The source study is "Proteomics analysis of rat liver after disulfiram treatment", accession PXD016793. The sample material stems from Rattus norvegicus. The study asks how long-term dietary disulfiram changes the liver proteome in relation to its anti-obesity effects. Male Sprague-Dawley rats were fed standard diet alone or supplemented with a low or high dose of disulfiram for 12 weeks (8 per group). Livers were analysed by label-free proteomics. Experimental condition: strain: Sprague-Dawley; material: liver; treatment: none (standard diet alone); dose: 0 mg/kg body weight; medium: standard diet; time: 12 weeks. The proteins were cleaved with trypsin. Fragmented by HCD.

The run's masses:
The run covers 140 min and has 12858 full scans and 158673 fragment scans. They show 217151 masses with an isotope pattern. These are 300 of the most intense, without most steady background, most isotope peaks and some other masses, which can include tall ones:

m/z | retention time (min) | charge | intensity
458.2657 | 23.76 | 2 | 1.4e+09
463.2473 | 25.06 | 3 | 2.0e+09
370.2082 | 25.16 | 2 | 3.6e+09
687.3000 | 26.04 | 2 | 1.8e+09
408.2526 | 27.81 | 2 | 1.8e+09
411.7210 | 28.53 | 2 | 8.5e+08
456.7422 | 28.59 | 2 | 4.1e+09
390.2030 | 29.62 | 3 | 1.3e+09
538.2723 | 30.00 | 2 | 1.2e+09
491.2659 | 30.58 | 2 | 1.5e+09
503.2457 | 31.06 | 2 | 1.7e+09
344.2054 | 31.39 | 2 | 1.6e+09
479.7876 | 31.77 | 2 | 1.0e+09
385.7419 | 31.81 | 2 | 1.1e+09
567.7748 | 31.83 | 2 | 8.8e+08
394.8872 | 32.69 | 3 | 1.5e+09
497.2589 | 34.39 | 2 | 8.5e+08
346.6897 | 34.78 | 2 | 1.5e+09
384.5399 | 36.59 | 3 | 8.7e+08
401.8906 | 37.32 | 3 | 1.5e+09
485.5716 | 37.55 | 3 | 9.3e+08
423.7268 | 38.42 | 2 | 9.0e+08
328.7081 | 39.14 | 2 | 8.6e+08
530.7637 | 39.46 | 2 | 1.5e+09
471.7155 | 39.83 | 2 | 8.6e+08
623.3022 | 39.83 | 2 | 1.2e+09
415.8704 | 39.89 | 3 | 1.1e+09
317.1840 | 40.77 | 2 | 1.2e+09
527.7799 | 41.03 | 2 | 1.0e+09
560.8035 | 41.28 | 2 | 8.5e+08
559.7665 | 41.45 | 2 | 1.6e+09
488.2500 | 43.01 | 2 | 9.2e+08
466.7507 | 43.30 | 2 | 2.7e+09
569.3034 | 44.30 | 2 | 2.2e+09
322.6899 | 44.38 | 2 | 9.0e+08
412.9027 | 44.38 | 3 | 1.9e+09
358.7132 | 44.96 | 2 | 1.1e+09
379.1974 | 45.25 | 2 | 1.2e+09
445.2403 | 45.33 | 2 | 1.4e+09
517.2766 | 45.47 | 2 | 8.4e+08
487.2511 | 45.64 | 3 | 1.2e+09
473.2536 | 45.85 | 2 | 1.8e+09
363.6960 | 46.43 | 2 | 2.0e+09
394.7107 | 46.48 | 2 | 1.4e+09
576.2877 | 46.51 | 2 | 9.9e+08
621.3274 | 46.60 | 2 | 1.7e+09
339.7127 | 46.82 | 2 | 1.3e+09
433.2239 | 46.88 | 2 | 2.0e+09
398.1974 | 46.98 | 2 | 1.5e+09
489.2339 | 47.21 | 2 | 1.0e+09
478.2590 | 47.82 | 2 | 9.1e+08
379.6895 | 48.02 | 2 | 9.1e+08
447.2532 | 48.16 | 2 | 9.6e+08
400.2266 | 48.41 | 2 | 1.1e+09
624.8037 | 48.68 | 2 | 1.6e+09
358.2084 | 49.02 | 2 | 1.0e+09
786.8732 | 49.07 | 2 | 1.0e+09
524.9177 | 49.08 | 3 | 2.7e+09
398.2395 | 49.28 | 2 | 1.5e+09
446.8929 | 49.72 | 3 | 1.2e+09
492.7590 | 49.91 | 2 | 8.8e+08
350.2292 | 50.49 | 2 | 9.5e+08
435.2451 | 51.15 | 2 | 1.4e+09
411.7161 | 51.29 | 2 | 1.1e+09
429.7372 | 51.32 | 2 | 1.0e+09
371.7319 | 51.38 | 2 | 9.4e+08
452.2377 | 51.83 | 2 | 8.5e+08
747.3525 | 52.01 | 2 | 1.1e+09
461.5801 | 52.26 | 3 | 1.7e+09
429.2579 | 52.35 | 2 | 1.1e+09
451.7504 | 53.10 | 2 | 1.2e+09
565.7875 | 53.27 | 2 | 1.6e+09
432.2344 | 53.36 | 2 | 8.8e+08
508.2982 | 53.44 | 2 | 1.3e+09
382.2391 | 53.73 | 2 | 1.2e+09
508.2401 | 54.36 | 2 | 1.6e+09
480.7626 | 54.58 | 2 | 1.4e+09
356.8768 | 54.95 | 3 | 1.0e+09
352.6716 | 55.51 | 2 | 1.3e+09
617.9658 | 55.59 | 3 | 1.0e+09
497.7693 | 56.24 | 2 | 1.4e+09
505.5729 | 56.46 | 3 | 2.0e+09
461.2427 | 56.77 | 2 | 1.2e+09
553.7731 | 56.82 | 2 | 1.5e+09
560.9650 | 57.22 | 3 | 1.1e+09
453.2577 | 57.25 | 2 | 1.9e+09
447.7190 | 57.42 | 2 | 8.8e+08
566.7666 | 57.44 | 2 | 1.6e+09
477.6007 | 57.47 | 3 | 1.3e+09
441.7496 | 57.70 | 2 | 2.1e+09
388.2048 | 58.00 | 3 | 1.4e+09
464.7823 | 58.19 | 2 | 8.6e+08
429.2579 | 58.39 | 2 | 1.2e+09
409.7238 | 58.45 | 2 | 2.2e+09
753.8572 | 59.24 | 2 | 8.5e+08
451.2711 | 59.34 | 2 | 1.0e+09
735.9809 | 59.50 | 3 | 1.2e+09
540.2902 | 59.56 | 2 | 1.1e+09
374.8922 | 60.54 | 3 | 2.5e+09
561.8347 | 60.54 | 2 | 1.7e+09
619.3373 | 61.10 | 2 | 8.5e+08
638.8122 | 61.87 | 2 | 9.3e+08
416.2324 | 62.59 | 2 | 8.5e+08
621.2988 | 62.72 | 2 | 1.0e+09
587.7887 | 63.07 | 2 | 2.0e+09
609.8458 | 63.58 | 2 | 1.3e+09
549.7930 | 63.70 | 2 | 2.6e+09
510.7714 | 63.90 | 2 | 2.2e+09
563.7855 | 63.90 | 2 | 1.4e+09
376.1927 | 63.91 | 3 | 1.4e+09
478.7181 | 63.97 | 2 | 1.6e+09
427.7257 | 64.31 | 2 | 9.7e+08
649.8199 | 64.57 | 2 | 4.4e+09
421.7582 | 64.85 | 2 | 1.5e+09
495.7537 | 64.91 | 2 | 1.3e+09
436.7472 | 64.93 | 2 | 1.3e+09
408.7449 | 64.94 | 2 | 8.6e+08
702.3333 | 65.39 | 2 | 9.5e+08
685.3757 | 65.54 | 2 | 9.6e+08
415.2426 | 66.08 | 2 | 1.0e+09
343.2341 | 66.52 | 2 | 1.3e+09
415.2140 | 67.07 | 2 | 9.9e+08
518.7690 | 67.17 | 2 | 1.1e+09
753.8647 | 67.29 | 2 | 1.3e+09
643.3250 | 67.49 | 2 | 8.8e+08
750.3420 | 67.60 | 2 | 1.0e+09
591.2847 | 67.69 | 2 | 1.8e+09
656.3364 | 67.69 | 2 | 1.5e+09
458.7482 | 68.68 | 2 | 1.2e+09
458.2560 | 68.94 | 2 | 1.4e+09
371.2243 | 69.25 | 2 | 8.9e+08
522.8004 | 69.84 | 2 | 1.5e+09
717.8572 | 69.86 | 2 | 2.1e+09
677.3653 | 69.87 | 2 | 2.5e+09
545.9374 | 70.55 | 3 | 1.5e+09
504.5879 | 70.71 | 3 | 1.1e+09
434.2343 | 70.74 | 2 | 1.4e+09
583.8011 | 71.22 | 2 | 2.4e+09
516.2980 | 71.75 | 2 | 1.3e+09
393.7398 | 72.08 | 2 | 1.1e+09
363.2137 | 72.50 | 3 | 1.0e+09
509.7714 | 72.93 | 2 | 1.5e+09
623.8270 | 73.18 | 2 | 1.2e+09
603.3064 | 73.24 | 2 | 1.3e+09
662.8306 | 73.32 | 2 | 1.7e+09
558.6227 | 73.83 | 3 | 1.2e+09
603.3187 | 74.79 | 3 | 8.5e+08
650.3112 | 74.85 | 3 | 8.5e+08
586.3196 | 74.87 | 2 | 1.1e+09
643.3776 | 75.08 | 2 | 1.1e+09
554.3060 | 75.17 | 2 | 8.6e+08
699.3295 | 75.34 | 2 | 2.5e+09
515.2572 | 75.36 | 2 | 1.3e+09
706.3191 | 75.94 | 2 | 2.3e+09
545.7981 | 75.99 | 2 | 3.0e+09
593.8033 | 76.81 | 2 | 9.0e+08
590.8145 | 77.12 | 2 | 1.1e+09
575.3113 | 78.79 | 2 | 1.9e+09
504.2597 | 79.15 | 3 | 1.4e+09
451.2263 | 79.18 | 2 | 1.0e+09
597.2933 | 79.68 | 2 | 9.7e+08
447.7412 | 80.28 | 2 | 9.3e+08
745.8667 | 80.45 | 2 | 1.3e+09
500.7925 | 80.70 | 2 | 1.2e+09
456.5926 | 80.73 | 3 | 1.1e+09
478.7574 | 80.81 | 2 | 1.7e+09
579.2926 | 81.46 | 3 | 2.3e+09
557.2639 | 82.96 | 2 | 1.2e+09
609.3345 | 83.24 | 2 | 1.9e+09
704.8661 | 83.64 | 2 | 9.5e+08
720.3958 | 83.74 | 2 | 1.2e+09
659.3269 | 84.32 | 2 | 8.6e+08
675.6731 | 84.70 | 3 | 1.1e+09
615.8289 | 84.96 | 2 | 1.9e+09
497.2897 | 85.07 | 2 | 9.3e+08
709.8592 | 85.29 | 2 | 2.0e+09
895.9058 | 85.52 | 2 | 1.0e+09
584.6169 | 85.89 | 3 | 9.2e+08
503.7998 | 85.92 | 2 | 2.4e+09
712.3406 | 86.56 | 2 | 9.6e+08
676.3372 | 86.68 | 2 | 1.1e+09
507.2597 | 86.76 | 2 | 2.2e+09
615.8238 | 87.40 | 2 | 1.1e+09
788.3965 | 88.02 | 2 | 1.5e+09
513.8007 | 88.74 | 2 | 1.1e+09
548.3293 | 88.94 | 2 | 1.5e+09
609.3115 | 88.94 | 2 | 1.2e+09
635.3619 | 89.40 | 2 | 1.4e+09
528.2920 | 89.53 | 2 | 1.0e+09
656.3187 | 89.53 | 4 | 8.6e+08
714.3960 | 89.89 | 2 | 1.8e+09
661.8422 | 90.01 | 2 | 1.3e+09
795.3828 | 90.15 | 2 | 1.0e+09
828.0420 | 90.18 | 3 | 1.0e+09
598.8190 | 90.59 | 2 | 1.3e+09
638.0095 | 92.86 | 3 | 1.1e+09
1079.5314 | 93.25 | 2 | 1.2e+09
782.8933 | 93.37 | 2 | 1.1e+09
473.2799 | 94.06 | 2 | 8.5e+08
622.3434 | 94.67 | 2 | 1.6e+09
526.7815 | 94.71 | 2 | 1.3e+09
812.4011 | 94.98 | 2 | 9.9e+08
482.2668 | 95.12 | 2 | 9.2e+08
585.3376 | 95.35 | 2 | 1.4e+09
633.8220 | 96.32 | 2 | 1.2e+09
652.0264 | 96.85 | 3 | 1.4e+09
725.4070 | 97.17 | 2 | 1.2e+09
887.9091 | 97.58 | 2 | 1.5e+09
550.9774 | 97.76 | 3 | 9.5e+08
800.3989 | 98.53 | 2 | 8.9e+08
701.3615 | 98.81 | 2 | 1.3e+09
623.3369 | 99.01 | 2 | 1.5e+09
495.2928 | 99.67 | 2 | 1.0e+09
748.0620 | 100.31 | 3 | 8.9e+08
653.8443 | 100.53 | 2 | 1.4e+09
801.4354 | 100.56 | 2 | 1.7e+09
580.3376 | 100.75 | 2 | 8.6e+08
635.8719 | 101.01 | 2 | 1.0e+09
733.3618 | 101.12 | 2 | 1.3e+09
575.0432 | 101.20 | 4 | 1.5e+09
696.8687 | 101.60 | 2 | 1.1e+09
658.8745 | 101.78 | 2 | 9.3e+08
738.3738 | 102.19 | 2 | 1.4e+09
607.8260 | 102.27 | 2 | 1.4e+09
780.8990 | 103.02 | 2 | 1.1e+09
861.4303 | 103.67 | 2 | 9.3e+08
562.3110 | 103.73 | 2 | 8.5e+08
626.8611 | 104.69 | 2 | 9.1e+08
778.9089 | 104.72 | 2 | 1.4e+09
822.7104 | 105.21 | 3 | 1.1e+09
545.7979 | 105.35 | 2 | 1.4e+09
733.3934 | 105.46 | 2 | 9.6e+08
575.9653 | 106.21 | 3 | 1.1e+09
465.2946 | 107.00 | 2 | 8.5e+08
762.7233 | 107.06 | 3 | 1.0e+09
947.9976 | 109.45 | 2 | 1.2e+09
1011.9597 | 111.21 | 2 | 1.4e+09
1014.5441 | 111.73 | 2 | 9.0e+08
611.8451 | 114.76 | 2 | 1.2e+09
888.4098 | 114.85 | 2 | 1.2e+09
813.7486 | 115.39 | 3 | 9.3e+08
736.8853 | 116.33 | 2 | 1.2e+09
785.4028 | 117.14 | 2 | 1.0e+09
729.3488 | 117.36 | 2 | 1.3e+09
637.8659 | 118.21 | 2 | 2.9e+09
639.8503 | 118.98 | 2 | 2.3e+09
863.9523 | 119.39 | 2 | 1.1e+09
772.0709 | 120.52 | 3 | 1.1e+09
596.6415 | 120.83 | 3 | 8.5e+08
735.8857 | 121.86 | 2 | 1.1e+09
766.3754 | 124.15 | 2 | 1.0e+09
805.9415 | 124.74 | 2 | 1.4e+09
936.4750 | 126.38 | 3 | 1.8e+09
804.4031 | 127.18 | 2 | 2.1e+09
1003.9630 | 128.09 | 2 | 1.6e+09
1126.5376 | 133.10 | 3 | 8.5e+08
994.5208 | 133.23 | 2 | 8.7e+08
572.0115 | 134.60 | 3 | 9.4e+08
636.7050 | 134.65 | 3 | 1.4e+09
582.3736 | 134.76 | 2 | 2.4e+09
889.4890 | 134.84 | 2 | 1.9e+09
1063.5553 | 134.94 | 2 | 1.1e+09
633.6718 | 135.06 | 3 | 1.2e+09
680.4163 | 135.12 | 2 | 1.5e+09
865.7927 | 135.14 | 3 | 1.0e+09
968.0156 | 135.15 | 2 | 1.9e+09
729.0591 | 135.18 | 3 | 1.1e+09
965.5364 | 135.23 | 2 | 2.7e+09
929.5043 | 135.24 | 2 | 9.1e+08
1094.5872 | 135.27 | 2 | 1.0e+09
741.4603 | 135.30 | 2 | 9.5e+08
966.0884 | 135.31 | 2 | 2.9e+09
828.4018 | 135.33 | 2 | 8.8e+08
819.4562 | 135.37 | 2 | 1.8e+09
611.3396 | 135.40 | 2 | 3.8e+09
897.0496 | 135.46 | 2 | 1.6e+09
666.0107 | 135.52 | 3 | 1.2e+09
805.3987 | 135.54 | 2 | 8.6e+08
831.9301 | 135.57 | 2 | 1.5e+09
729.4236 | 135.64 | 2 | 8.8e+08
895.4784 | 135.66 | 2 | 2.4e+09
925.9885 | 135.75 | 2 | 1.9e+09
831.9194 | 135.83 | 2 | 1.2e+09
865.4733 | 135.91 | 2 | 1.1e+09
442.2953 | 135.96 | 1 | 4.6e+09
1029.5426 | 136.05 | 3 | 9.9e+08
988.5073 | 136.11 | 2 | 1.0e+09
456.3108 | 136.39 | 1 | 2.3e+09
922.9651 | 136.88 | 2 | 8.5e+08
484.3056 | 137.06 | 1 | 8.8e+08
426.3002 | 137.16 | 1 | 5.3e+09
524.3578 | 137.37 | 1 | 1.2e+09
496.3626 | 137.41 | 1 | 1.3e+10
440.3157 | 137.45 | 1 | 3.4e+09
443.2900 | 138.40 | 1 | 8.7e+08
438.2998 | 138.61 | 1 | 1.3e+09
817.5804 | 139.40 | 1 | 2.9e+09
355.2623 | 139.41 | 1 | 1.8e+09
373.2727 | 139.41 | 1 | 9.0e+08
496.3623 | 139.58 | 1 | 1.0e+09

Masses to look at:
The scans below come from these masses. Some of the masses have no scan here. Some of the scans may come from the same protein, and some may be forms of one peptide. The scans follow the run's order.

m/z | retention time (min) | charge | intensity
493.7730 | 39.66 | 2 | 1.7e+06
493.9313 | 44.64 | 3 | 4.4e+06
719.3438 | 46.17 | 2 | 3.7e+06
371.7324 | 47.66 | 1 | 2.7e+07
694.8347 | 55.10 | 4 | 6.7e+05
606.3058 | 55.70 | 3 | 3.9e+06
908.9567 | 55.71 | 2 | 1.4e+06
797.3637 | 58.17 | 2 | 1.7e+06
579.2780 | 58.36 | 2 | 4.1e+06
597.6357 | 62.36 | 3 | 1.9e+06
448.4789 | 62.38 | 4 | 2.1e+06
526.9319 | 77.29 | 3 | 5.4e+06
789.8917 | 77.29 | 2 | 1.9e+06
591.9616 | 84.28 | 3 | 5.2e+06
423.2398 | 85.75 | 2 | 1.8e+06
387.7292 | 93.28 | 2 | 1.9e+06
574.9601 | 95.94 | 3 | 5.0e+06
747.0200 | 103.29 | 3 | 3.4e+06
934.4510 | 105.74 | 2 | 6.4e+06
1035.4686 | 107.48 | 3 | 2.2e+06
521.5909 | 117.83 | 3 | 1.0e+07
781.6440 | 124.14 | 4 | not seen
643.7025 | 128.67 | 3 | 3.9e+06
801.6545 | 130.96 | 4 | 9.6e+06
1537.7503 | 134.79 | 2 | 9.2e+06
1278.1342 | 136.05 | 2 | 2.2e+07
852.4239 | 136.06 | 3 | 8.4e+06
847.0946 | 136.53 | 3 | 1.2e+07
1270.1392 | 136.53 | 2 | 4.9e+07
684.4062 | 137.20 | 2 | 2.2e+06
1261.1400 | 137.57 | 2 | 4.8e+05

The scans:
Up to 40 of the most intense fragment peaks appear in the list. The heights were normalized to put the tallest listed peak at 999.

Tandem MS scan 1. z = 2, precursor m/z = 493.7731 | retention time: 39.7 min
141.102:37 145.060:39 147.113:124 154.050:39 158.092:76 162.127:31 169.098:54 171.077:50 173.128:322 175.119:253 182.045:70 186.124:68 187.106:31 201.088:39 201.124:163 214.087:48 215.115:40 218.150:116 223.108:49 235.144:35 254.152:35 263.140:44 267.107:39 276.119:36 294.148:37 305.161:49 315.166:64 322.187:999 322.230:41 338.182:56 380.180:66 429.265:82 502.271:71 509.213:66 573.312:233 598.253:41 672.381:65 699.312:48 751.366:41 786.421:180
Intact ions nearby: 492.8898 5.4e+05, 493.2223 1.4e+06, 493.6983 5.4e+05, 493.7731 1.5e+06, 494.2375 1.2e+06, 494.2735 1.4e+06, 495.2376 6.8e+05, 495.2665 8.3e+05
Assignments: 173.128 = a2 | 175.119 = y1 | 573.312 = y5 | 786.421 = y7 | 201.124 = b2 | 158.092 = y1-NH3 | 502.271 = y4 | 672.381 = y6 | 315.166 = b3
Candidates:
* SLNVAQQAR | confident

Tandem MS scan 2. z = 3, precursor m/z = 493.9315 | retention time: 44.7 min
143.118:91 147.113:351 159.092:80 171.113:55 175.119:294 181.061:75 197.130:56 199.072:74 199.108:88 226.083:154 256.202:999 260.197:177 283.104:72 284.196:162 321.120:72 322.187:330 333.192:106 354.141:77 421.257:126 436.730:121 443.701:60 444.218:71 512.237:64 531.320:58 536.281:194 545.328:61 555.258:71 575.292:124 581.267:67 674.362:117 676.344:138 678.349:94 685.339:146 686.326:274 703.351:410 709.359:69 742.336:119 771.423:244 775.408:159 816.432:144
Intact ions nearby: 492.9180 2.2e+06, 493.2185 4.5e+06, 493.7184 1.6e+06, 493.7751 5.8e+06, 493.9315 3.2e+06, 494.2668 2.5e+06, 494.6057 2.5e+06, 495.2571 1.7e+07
Assignments: 147.113 = y1 | 771.423 = y7 | 260.197 = y2 | 676.344 = y13++ | 199.108 = b2-NH3 | 709.359 = b7 | 545.328 = y5
Candidates:
* KSGAEVHPEGVELK | probable

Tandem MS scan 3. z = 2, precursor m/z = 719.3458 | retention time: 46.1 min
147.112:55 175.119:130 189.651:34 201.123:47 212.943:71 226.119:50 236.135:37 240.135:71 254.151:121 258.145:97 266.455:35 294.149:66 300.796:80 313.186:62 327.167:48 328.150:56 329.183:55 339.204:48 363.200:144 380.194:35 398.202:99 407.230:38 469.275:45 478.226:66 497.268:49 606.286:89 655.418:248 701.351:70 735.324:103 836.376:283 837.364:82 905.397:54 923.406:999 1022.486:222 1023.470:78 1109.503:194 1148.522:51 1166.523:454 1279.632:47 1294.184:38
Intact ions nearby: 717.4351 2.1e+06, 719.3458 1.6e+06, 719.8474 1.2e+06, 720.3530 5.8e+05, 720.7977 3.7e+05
Assignments: 923.406 = y8 | 1166.523 = y11 | 836.376 = y7 | 1022.486 = y9 | 1109.503 = y10 | 363.200 = y3 | 175.119 = y1 | 254.151 = b3-H2O | 735.324 = y6 | 398.202 = b5-H2O | 258.145 = int(SLG) | 606.286 = y5 | 240.135 = int(SLG-H2O) | 478.226 = y4 | 329.183 = b4 | 905.397 = y8-H2O | 1148.522 = y11-H2O | 497.268 = b6-H2O | 1279.632 = y12 | 201.123 = int(SL)
Candidates:
* ASLGSVSTEQDSTR | confident

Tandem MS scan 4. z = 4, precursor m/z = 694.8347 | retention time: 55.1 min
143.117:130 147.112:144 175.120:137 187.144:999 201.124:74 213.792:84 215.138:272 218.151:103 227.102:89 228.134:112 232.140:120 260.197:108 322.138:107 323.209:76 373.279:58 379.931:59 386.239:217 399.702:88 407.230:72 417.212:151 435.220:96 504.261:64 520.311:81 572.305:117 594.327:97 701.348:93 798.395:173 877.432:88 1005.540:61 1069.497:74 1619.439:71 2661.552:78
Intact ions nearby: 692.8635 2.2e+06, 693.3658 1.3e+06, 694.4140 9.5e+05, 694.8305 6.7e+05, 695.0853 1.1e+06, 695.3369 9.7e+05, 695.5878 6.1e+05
Assignments: 187.144 = a2 | 215.138 = b2 | 386.239 = y4 | 798.395 = y8 | 147.112 = y1 | 572.305 = y6 | 218.151 = y2 | 594.327 = int(PPKAEA) | 435.220 = y9++ | 701.348 = y7 | 227.102 = int(PE) | 399.702 = y8++ | 323.209 = int(PPK) | 201.124 = y2-NH3
Candidates:
* TLEENKEEEGPEPPKAEAPEGEPAAK | probable

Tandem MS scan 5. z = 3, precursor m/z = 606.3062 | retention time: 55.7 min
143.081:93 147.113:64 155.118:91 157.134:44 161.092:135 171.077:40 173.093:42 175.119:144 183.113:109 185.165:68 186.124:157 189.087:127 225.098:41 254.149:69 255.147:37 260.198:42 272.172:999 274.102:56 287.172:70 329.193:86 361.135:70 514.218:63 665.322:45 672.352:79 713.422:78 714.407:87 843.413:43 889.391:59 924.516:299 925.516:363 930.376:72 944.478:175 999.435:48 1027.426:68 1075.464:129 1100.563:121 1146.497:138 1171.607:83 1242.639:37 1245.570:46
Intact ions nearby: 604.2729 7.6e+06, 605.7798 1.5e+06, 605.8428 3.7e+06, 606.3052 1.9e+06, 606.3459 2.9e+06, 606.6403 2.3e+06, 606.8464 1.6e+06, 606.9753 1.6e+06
Assignments: 272.172 = y2 | 944.478 = y8 | 175.119 = y1 | 161.092 = a2 | 189.087 = b2 | 1100.563 = y10 | 143.081 = int(AA) | 1171.607 = y11 | 672.352 = y13++ | 361.135 = b4 | 274.102 = int(TGD) | 173.093 = int(TA) | 171.077 = b2-H2O | 1242.639 = y12 | 255.147 = y2-NH3
Candidates:
* STGDITAAGVTEANKEPR | confident

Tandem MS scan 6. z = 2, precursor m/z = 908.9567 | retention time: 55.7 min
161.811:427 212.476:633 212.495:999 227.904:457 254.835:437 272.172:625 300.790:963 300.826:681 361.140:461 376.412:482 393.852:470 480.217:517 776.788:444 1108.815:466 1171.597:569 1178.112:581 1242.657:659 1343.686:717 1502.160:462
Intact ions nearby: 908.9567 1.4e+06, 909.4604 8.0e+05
The same neutral mass as scan 5, at another charge and at about the same time. Recurring here: that scan's b4, y2, y11 and y12.
Assignments: 1343.686 = y13 | 1242.657 = y12 | 272.172 = y2 | 1171.597 = y11 | 361.140 = b4
Candidates:
* STGDITAAGVTEANKEPR | probable

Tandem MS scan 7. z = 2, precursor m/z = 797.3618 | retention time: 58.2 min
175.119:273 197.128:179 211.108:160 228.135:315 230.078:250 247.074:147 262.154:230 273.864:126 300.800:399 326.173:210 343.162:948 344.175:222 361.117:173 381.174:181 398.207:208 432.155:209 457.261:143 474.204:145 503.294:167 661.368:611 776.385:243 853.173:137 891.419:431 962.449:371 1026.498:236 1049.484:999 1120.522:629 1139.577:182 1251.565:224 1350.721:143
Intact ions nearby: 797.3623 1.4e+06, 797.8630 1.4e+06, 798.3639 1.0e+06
Assignments: 1049.484 = y10 | 343.162 = b3 | 1120.522 = y11 | 661.368 = y6 | 891.419 = y8 | 962.449 = y9 | 228.135 = b2 | 175.119 = y1 | 230.078 = int(ND) | 776.385 = y7 | 262.154 = y2 | 1251.565 = y12 | 432.155 = int(NDMA) | 361.117 = int(NDM) | 503.294 = y4 | 211.108 = b2-NH3 | 247.074 = int(DM) | 474.204 = b4
Candidates:
* LNDMASADDGTLQSR | confident

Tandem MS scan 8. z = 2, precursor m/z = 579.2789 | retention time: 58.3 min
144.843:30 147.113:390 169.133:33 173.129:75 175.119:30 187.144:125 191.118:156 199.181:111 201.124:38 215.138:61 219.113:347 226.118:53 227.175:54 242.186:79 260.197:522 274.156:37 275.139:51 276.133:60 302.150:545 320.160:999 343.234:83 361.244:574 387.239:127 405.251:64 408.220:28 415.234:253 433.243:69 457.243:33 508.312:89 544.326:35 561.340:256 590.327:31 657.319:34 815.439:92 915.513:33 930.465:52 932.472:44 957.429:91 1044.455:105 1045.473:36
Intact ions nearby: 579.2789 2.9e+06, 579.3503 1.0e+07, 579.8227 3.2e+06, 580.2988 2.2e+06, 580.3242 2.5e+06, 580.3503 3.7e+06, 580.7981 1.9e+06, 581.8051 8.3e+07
Assignments: 320.160 = y5-H2O++ | 147.113 = y1 | 1044.455 = y9 | 957.429 = y8 | 173.129 = a2 | 201.124 = b2 | 657.319 = y5 | 457.243 = y3
Candidates:
* LSGDQAEFYK | confident

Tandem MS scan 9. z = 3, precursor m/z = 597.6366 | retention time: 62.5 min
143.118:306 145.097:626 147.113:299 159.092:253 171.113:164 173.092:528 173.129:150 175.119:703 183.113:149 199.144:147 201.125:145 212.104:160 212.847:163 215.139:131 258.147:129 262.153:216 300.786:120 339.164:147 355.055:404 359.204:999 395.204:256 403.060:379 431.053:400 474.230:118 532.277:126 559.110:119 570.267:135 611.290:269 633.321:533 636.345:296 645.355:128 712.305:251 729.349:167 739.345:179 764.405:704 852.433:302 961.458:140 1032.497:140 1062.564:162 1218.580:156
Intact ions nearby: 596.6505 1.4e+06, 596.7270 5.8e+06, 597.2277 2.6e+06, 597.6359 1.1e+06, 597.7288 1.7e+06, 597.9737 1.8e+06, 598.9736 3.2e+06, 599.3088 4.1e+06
Assignments: 359.204 = y3 | 175.119 = y1 | 852.433 = y7 | 611.290 = y5 | 712.305 = b6-NH3 | 262.153 = y2 | 739.345 = y6 | 1062.564 = y9 | 212.104 = b2-H2O | 474.230 = y4
Candidates:
* QTFTHNPLLQHDPSR | confident

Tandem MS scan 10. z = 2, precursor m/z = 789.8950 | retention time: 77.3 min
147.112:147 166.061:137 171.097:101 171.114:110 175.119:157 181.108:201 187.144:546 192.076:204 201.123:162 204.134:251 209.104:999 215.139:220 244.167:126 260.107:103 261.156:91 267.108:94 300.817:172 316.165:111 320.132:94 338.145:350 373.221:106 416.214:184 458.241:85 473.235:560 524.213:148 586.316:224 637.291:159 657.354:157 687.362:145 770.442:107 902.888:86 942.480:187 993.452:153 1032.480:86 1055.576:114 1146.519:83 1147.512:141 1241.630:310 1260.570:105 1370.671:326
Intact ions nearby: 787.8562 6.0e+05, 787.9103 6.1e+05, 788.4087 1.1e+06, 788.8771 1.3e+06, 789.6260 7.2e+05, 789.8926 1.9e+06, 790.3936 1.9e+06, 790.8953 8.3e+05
Assignments: 209.104 = b2 | 473.235 = y5 | 338.145 = b3 | 1370.671 = y14 | 1241.630 = y13 | 204.134 = y2 | 586.316 = y6 | 181.108 = a2 | 942.480 = y10 | 416.214 = y4 | 637.291 = b6 | 657.354 = y7 | 993.452 = b10 | 524.213 = b5 | 147.112 = y1 | 1055.576 = y11 | 171.114 = int(IG) | 770.442 = y8 | 267.108 = int(HE) | 320.132 = b3-H2O
Candidates:
* AHEGEIGDLALGPDGK | confident

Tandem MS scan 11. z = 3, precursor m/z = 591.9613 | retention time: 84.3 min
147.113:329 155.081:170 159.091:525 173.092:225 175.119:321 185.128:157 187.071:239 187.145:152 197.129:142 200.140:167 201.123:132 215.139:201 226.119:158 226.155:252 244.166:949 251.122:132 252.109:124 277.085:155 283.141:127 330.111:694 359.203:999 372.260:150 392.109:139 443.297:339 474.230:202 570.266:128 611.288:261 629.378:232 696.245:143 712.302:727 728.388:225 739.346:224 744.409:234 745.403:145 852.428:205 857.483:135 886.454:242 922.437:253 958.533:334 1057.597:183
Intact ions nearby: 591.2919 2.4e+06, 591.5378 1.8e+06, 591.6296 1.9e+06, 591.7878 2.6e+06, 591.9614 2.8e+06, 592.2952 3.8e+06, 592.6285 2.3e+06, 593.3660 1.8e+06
Relative to scan 9, the neutral mass is about 17.03 Da lighter. Shared peaks include scan 9's y1, y3, y4, y5, y6 and y7.
Assignments: 359.203 = y3 | 712.302 = b6 | 175.119 = y1 | 611.288 = y5 | 922.437 = b8 | 739.346 = y6 | 852.428 = y7 | 474.230 = y4
Candidates:
* (-17.03)-QTFTHNPLLQHDPSR | confident

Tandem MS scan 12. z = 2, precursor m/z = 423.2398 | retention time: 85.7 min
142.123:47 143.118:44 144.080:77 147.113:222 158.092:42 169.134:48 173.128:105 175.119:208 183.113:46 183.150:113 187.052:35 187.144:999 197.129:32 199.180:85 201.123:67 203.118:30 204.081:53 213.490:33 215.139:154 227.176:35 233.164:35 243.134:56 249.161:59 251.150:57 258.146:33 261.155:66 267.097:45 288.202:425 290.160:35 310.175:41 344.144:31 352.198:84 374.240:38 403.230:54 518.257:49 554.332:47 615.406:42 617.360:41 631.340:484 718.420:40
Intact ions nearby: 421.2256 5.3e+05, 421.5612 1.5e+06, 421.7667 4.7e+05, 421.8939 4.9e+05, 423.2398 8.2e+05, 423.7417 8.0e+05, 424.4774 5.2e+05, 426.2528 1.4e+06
Assignments: no assignments
Candidates: no peptide assigned

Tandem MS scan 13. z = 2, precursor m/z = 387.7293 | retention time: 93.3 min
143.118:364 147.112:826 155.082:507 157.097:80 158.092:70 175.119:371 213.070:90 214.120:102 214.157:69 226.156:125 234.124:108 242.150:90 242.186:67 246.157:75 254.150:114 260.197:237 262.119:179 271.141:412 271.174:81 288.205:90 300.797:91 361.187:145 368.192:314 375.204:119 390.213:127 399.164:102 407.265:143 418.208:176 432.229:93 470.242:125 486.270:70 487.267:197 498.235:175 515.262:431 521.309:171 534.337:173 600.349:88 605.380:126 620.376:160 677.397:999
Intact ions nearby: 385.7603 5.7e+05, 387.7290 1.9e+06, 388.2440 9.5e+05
Assignments: 147.112 = y1 | 155.082 = b2 | 368.192 = b4 | 521.309 = y4 | 620.376 = y5 | 407.265 = y3 | 226.156 = a3 | 375.204 = int(NIF) | 254.150 = b3
Candidates:
* GPVNIFK | possible
* GPVNFIK | unlikely
* PGFNVLK | unlikely

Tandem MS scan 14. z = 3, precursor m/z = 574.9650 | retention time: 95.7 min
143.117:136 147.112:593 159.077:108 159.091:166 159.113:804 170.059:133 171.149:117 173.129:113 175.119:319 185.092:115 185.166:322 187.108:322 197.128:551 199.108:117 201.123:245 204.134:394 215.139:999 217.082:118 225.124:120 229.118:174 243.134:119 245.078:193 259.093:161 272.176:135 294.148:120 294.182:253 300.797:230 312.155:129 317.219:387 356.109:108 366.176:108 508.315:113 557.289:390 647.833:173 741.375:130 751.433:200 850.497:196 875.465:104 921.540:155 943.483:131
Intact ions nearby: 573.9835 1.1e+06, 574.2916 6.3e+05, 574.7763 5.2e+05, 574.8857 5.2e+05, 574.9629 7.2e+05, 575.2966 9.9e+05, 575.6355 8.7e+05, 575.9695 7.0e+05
Assignments: 215.139 = a2 | 147.112 = y1 | 204.134 = y3++ | 294.182 = y2 | 751.433 = y6 | 850.497 = y7 | 647.833 = y11++ | 921.540 = y8 | 312.155 = b3-H2O | 225.124 = b2-H2O | 243.134 = b2 | 508.315 = y4
Candidates:
* EISVEDEAVDKTIFK | confident

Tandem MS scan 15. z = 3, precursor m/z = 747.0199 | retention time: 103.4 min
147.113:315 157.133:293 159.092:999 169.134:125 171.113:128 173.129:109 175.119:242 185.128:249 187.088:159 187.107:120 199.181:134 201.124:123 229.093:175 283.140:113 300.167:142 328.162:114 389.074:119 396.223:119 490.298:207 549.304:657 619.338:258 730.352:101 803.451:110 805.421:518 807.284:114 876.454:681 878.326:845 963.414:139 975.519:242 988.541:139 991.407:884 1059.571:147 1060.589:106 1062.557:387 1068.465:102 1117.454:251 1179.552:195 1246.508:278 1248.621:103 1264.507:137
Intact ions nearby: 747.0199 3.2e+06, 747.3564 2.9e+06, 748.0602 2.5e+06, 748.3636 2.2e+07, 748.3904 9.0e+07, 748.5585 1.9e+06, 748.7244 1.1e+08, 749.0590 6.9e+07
Assignments: 159.092 = W immonium | 991.407 = b9 | 878.326 = b8 | 876.454 = y7 | 805.421 = y6 | 1062.557 = y9 | 147.113 = y1 | 157.133 = int(AI-CO) | 1246.508 = b11-H2O | 619.338 = y5 | 185.128 = int(AI) | 975.519 = y8 | 490.298 = y4 | 963.414 = a9 | 1264.507 = b11 | 171.113 = int(VA) | 187.107 = int(SV) | 807.284 = b7 | 1248.621 = y10
Candidates:
* (-17.03)-QEQAHDDAIWSVAWETNKK | confident

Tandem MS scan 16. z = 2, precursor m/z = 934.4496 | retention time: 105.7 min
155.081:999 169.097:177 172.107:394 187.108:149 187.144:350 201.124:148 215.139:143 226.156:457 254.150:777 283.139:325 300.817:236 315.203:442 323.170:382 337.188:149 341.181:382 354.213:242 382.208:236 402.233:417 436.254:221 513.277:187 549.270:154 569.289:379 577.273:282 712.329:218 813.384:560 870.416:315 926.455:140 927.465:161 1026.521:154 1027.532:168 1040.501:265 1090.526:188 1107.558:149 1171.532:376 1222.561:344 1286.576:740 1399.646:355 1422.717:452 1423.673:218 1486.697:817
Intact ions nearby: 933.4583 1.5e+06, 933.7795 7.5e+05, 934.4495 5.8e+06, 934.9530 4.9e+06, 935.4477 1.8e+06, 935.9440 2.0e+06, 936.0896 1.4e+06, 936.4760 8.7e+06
Assignments: 155.081 = int(PG) | 1486.697 = y13 | 254.150 = int(PGV) | 1286.576 = y11 | 813.384 = y7 | 315.203 = y3 | 402.233 = y4 | 341.181 = int(PGVS) | 569.289 = int(PGVSID) | 1171.532 = y10 | 1399.646 = y12 | 187.144 = int(IT-CO) | 283.139 = b4 | 870.416 = y16++ | 577.273 = y10-H2O++ | 1040.501 = y9 | 354.213 = a5 | 382.208 = b5 | 712.329 = y6 | 169.097 = int(AP) | 927.465 = y8 isotope | 549.270 = y5 | 187.108 = int(VS) | 201.124 = y2-NH3 | 215.139 = int(IT) | 926.455 = y8
Candidates:
* GAPGVSIDMNITYM(+15.99)SPAK | confident

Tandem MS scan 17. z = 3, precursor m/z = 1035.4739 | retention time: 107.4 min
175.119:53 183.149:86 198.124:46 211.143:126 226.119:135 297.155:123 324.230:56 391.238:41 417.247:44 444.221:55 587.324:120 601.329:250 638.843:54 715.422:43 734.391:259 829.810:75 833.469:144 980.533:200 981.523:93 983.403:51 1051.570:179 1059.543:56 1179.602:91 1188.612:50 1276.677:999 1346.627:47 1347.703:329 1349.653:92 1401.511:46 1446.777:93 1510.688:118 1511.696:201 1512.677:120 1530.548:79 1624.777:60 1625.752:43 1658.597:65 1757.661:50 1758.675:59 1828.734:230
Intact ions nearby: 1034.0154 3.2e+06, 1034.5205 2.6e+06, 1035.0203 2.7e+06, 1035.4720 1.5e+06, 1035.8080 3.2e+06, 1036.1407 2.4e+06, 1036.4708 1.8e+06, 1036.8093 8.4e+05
Assignments: 1276.677 = y11 | 1347.703 = y12 | 734.391 = y6 | 1828.734 = b17 | 980.533 = y8 | 1051.570 = y9 | 833.469 = y7 | 226.119 = int(PQ) | 297.155 = int(APQ) | 587.324 = y5 | 1446.777 = y13 | 1530.548 = b14 | 829.810 = b15++ | 1658.597 = b15 | 1758.675 = b16 isotope | 444.221 = int(PQAF) | 638.843 = y11++ | 175.119 = y1 | 983.403 = b10 | 1757.661 = b16 | 198.124 = int(PQ-CO) | 1401.511 = b13
Candidates:
* TPSGGSEETHC(+57.02)EEEQVAPQAFVFGQNLR | probable

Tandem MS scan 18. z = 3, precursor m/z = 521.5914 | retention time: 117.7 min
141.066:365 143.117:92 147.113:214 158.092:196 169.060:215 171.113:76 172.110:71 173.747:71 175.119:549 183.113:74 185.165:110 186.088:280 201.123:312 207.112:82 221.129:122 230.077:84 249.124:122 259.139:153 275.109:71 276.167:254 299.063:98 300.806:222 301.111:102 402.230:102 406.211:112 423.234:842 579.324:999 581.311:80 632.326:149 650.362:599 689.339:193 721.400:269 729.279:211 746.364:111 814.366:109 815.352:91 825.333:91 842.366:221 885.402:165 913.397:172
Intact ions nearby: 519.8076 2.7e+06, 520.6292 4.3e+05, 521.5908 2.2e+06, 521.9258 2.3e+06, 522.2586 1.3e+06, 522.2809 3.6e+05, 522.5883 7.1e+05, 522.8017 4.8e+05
Assignments: no assignments
Candidates: no confident match

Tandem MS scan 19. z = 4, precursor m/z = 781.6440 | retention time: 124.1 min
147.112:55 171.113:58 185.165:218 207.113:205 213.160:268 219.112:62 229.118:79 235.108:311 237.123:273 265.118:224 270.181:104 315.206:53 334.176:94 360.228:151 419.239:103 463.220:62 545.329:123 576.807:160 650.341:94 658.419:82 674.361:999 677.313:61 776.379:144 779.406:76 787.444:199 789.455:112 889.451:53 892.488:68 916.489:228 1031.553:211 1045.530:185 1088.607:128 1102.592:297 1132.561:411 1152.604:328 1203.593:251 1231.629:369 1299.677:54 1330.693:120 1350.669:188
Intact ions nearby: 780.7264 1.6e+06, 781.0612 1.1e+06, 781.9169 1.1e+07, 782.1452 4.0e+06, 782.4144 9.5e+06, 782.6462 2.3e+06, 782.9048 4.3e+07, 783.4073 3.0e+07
Assignments: no assignments
Candidates: unknown

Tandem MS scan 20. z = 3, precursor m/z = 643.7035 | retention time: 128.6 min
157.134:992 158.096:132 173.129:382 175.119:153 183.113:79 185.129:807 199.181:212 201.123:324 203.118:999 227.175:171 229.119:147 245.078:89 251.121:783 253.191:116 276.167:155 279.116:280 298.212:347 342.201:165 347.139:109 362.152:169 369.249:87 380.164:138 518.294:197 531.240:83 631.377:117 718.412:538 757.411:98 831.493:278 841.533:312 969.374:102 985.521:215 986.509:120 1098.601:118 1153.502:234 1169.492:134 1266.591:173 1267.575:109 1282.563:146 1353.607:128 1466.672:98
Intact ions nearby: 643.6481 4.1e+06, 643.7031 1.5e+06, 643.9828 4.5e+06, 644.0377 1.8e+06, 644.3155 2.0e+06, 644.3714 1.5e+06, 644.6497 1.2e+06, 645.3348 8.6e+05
Assignments: 718.412 = y7 | 298.212 = int(ALI) | 201.123 = a2 | 831.493 = y8 | 985.521 = b9 | 518.294 = y5 | 342.201 = b3 | 229.119 = b2 | 1098.601 = b10 | 631.377 = y6
Candidates:
* IDLLSKDEALISINSLGK | probable

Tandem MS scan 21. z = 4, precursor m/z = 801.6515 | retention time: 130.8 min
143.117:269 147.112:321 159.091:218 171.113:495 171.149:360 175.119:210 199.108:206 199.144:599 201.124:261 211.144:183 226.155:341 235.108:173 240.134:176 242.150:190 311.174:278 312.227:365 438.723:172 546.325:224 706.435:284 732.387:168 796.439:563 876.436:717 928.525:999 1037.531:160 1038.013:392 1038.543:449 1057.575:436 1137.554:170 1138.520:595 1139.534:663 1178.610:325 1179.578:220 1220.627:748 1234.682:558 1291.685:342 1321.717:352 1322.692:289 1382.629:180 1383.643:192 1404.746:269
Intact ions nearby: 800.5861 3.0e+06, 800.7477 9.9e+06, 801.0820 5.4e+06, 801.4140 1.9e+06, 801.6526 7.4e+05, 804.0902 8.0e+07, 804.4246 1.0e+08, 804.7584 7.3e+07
Assignments: 796.439 = y7 | 1234.682 = y11 | 171.113 = b2 | 1321.717 = y12 | 147.112 = y1 | 143.117 = a2 | 242.150 = b3
Candidates:
* VAAELQAGTC(+57.02)YINNYNVSPVELPFGGYKK picked at isotope +1 | possible
* VAAELQAGTC(+57.02)YIN(+0.98)NYNVSPVELPFGGYKK | unlikely
* VAAELQAGTC(+57.02)YINN(+0.98)YNVSPVELPFGGYKK | unlikely
* VAAELQAGTC(+57.02)YINNYN(+0.98)VSPVELPFGGYKK | unlikely

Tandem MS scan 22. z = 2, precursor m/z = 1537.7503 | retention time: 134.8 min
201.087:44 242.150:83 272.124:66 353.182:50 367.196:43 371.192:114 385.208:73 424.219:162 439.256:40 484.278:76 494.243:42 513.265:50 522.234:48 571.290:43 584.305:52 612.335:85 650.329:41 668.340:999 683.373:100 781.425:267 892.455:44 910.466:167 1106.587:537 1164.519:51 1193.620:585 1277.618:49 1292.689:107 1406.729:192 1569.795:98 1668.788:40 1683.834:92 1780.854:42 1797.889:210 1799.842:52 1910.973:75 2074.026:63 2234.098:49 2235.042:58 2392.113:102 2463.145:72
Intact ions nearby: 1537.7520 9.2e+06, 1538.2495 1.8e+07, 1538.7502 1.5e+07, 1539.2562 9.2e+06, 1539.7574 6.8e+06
Assignments: 668.340 = y6 | 1193.620 = y11 | 1106.587 = y10 | 781.425 = y7 | 1797.889 = y16 | 1406.729 = y13 | 910.466 = y8 | 424.219 = y4 | 371.192 = b4 | 1292.689 = y12 | 2392.113 = y21 | 683.373 = b7 | 1569.795 = y14 | 1683.834 = y15 | 612.335 = b6 | 242.150 = b3 | 484.278 = b5 | 1910.973 = y17 | 385.208 = int(AAEL) | 2463.145 = y22 | 272.124 = int(AAE) | 2074.026 = y18 | 353.182 = b4-H2O | 1277.618 = b12 | 522.234 = int(PFGGY) | 201.087 = int(AE) | 892.455 = y8-H2O | 571.290 = y5 | 367.196 = y3 | 1780.854 = y16-NH3 | 439.256 = int(PVEL)
Candidates:
* VAAELQAGTC(+57.02)YINNYNVSPVELPFGGYK | confident

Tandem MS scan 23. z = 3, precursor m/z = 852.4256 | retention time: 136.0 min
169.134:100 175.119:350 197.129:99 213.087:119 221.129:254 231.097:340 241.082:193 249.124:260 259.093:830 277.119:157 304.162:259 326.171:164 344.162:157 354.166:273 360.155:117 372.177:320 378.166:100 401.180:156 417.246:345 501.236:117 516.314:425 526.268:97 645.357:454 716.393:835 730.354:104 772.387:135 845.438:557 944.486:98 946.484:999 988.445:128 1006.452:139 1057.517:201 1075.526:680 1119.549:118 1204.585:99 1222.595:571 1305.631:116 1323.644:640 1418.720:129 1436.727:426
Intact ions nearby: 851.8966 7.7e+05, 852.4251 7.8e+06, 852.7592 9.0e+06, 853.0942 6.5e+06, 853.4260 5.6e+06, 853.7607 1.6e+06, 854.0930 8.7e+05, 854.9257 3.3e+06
Assignments: 946.484 = y8 | 716.393 = y6 | 259.093 = b2 | 1075.526 = y9 | 1323.644 = y11 | 1222.595 = y10 | 845.438 = y7 | 645.357 = y5 | 1436.727 = y12 | 516.314 = y4 | 175.119 = y1 | 417.246 = y3 | 231.097 = a2 | 372.177 = b3 | 354.166 = b3-H2O | 249.124 = int(TF) | 304.162 = y2 | 221.129 = int(TF-CO) | 1057.517 = y9-H2O | 241.082 = b2-H2O | 344.162 = int(PVM(+15.99)) | 277.119 = int(FE) | 1006.452 = b9 | 772.387 = b7 | 1418.720 = y12-H2O | 988.445 = b9-H2O | 1119.549 = b10 | 501.236 = b4-H2O | 360.155 = int(TFE-H2O) | 1305.631 = y11-H2O | 169.134 = int(PV-CO) | 378.166 = int(TFE) | 1204.585 = y10-H2O | 197.129 = int(PV)
Candidates:
* EEIFGPVM(+15.99)SILTFETEAEVLER | confident

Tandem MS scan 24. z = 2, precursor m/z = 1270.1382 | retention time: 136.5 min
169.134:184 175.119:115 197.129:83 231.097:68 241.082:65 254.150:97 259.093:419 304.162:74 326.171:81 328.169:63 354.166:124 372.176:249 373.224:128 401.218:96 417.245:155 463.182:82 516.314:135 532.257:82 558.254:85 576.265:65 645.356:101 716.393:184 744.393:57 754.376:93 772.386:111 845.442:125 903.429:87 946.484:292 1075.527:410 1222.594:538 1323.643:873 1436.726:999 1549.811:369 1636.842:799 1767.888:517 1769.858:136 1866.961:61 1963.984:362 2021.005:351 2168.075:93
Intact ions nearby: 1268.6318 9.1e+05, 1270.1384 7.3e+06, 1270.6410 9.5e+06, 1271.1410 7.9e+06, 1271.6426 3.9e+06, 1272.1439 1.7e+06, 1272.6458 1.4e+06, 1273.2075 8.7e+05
Against scan 23, the neutral mass is about 15.99 Da lighter. Shared peaks include that scan's y5, y6, y7, y8, y9, y10, y11 and y12.
Assignments: 1436.726 = y12 | 1323.643 = y11 | 1636.842 = y14 | 1222.594 = y10 | 1767.888 = y15 | 259.093 = b2 | 1075.527 = y9 | 1549.811 = y13 | 946.484 = y8 | 372.176 = b3 | 716.393 = y6 | 169.134 = int(PV-CO) | 417.245 = y3 | 516.314 = y4 | 845.442 = y7 | 354.166 = b3-H2O | 175.119 = y1 | 772.386 = b7 | 645.356 = y5 | 254.150 = int(GPV) | 401.218 = int(FGPV) | 2168.075 = y19 | 754.376 = b7-H2O | 903.429 = b8 | 558.254 = b5-H2O | 197.129 = int(PV) | 304.162 = y2 | 231.097 = a2 | 241.082 = b2-H2O | 576.265 = b5 | 328.169 = int(PVM) | 1866.961 = y16 | 744.393 = a7
Candidates:
* EEIFGPVMSILTFETEAEVLER | confident

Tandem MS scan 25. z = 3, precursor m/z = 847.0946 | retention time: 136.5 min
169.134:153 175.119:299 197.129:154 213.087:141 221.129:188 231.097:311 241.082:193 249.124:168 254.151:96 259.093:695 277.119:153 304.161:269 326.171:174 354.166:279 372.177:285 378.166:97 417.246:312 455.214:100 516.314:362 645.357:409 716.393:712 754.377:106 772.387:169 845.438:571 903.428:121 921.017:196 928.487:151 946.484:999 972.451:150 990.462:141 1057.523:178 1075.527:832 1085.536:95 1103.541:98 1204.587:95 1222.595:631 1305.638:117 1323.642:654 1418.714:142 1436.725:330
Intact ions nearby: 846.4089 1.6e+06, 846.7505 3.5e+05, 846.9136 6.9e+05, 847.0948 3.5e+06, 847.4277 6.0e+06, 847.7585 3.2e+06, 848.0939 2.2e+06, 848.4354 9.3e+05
The same neutral mass as scan 24, in a different charge state and at about the same time. Recurring here: scan 24's y5, y6, y7, y8, y9, y10, y11 and y12.
Assignments: 946.484 = y8 | 1075.527 = y9 | 716.393 = y6 | 259.093 = b2 | 1323.642 = y11 | 1222.595 = y10 | 845.438 = y7 | 645.357 = y5 | 516.314 = y4 | 1436.725 = y12 | 417.246 = y3 | 231.097 = a2 | 175.119 = y1 | 372.177 = b3 | 354.166 = b3-H2O | 304.161 = y2 | 241.082 = b2-H2O | 221.129 = int(TF-CO) | 1057.523 = y9-H2O | 772.387 = b7 | 249.124 = int(TF) | 197.129 = int(PV) | 277.119 = int(FE) | 169.134 = int(PV-CO) | 972.451 = b9-H2O | 1418.714 = y12-H2O | 990.462 = b9 | 903.428 = b8 | 1305.638 = y11-H2O | 754.377 = b7-H2O | 1103.541 = b10 | 378.166 = int(TFE) | 254.151 = int(GPV) | 1085.536 = b10-H2O | 1204.587 = y10-H2O
Candidates:
* EEIFGPVMSILTFETEAEVLER | confident

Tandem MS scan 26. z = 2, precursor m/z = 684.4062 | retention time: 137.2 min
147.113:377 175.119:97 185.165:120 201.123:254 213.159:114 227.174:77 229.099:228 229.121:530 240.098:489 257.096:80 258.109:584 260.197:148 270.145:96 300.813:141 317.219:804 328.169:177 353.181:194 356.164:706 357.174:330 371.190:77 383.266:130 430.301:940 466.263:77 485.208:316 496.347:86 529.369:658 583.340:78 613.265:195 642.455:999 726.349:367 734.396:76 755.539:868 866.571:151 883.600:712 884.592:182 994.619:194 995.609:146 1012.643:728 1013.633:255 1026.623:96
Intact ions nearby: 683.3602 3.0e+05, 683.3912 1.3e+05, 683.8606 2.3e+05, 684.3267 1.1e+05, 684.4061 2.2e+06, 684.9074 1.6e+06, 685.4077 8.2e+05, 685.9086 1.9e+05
Assignments: 642.455 = y6 | 430.301 = y4 | 755.539 = y7 | 317.219 = y3 | 1012.643 = y9 | 883.600 = y8 | 356.164 = b3 | 529.369 = y5 | 258.109 = int(EQ) | 240.098 = int(EQ-H2O) | 147.113 = y1 | 726.349 = b6 | 357.174 = int(VEQ) | 485.208 = b4 | 229.099 = a2 | 613.265 = b5 | 994.619 = y9-H2O | 353.181 = int(EQI-H2O) | 328.169 = a3 | 866.571 = y8-NH3 | 260.197 = y2 | 995.609 = y9-NH3 | 383.266 = int(LVLG) | 185.165 = int(IV-CO) | 213.159 = int(IV) | 257.096 = b2 | 371.190 = int(EQI) | 227.174 = int(IL)
Candidates:
* C(+39.99)IVEQILVLGLK | likely

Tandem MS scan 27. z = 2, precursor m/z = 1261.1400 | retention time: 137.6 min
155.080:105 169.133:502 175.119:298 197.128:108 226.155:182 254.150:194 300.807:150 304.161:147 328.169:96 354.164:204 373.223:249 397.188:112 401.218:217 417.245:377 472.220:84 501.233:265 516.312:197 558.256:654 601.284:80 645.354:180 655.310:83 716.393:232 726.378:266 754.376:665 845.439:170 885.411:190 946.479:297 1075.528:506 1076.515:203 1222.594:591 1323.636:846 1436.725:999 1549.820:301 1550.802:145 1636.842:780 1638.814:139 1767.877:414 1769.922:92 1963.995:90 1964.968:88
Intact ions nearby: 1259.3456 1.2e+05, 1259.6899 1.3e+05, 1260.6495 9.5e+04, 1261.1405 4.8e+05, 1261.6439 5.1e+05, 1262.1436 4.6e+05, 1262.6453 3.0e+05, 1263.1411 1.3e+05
Assignments: 1436.725 = y12 | 1323.636 = y11 | 1636.842 = y14 | 754.376 = b7 | 558.256 = b5 | 1222.594 = y10 | 1075.528 = y9 | 169.133 = int(PV-CO) | 1767.877 = y15 | 417.245 = y3 | 1549.820 = y13 | 175.119 = y1 | 946.479 = y8 | 726.378 = a7 | 501.233 = b4 | 716.393 = y6 | 401.218 = int(FGPV) | 354.164 = b3 | 516.312 = y4 | 254.150 = int(GPV) | 885.411 = b8 | 645.354 = y5 | 845.439 = y7 | 304.161 = y2 | 197.128 = int(PV) | 155.080 = int(GP) | 328.169 = int(PVM) | 1963.995 = y17 | 655.310 = b6
Candidates:
* (-18.01)-EEIFGPVMSILTFETEAEVLER | possible

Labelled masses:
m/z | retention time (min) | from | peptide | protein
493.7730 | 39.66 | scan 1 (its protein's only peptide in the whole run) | SLNVAQQAR | Mtmr9 (rests on one peptide)
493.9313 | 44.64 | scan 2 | KSGAEVHPEGVELK | Preb
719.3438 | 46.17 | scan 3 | ASLGSVSTEQDSTR | Ganc
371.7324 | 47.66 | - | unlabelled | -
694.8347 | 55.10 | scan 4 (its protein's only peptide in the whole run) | TLEENKEEEGPEPPKAEAPEGEPAAK | Ppie (rests on one peptide)
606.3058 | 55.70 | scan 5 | STGDITAAGVTEANKEPR | Tjp2
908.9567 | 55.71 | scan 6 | STGDITAAGVTEANKEPR | Tjp2
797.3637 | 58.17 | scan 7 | LNDMASADDGTLQSR | Ranbp3
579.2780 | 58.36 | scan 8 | LSGDQAEFYK | Oxa1l
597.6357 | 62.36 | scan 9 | QTFTHNPLLQHDPSR | Oxa1l
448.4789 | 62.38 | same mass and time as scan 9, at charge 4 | QTFTHNPLLQHDPSR | Oxa1l
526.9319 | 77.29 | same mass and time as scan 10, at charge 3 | AHEGEIGDLALGPDGK | Preb
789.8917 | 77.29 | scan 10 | AHEGEIGDLALGPDGK | Preb
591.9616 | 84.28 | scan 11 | (-17.03)-QTFTHNPLLQHDPSR | Oxa1l
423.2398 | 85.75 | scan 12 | unlabelled | -
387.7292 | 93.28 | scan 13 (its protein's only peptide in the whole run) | GPVNIFK (only a guess) | LINE-1 retrotransposable element ORF1 protein (Q6QI14), if the peptide is right (rests on one peptide)
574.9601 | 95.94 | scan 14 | EISVEDEAVDKTIFK | Ganc
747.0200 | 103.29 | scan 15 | (-17.03)-QEQAHDDAIWSVAWETNKK | Skic8
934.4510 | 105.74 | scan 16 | GAPGVSIDMNITYM(+15.99)SPAK | Acot13
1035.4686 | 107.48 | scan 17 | TPSGGSEETHC(+57.02)EEEQVAPQAFVFGQNLR | Ranbp3
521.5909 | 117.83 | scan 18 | unlabelled | -
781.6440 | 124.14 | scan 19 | unlabelled | -
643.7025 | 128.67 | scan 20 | IDLLSKDEALISINSLGK | Ganc
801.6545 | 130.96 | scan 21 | VAAELQAGTC(+57.02)YINNYNVSPVELPFGGYKK picked at isotope +1 (only a guess) | Aldh9a1, if the peptide is right
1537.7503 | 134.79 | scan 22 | VAAELQAGTC(+57.02)YINNYNVSPVELPFGGYK | Aldh9a1
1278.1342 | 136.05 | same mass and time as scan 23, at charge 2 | EEIFGPVM(+15.99)SILTFETEAEVLER | Aldh9a1
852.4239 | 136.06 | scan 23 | EEIFGPVM(+15.99)SILTFETEAEVLER | Aldh9a1
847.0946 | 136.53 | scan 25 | EEIFGPVMSILTFETEAEVLER | Aldh9a1
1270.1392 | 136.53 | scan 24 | EEIFGPVMSILTFETEAEVLER | Aldh9a1
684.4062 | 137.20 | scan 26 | C(+39.99)IVEQILVLGLK (uncertain) | Ganc, if the peptide is right
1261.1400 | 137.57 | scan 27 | (-18.01)-EEIFGPVMSILTFETEAEVLER (only a guess) | Aldh9a1, if the peptide is right

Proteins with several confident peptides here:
- Scans 2 and 10: 2 peptides of Guanine nucleotide-exchange factor SEC12 (Preb, Q9WTV0). These scans cover residues 127-140 and 194-209 of its 417 residues.
- Scans 3, 14 and 20: 3 peptides of Glucosidase, alpha; neutral C (Ganc, D4A7G5). These scans cover residues 8-22, 45-58 and 140-157 of its 913 residues. Scan 26 may belong here too.
- Scans 7 and 17: 2 peptides of Ran-binding protein 3 (Ranbp3, A0A8I5ZVI9). These scans cover residues 268-295 and 455-469 of its 594 residues.
- Scans 8, 9 and 11: 2 peptides of OXA1L, mitochondrial inner membrane protein (Oxa1l, D3ZRH1). These scans cover residues 249-258 and 460-474 of its 499 residues.
- Scans 22, 23, 24 and 25: 2 peptides of 4-trimethylaminobutyraldehyde dehydrogenase (Aldh9a1, Q9JLJ3). These scans cover residues 390-411 and 434-461 of its 494 residues. Scans 21 and 27 may belong here too.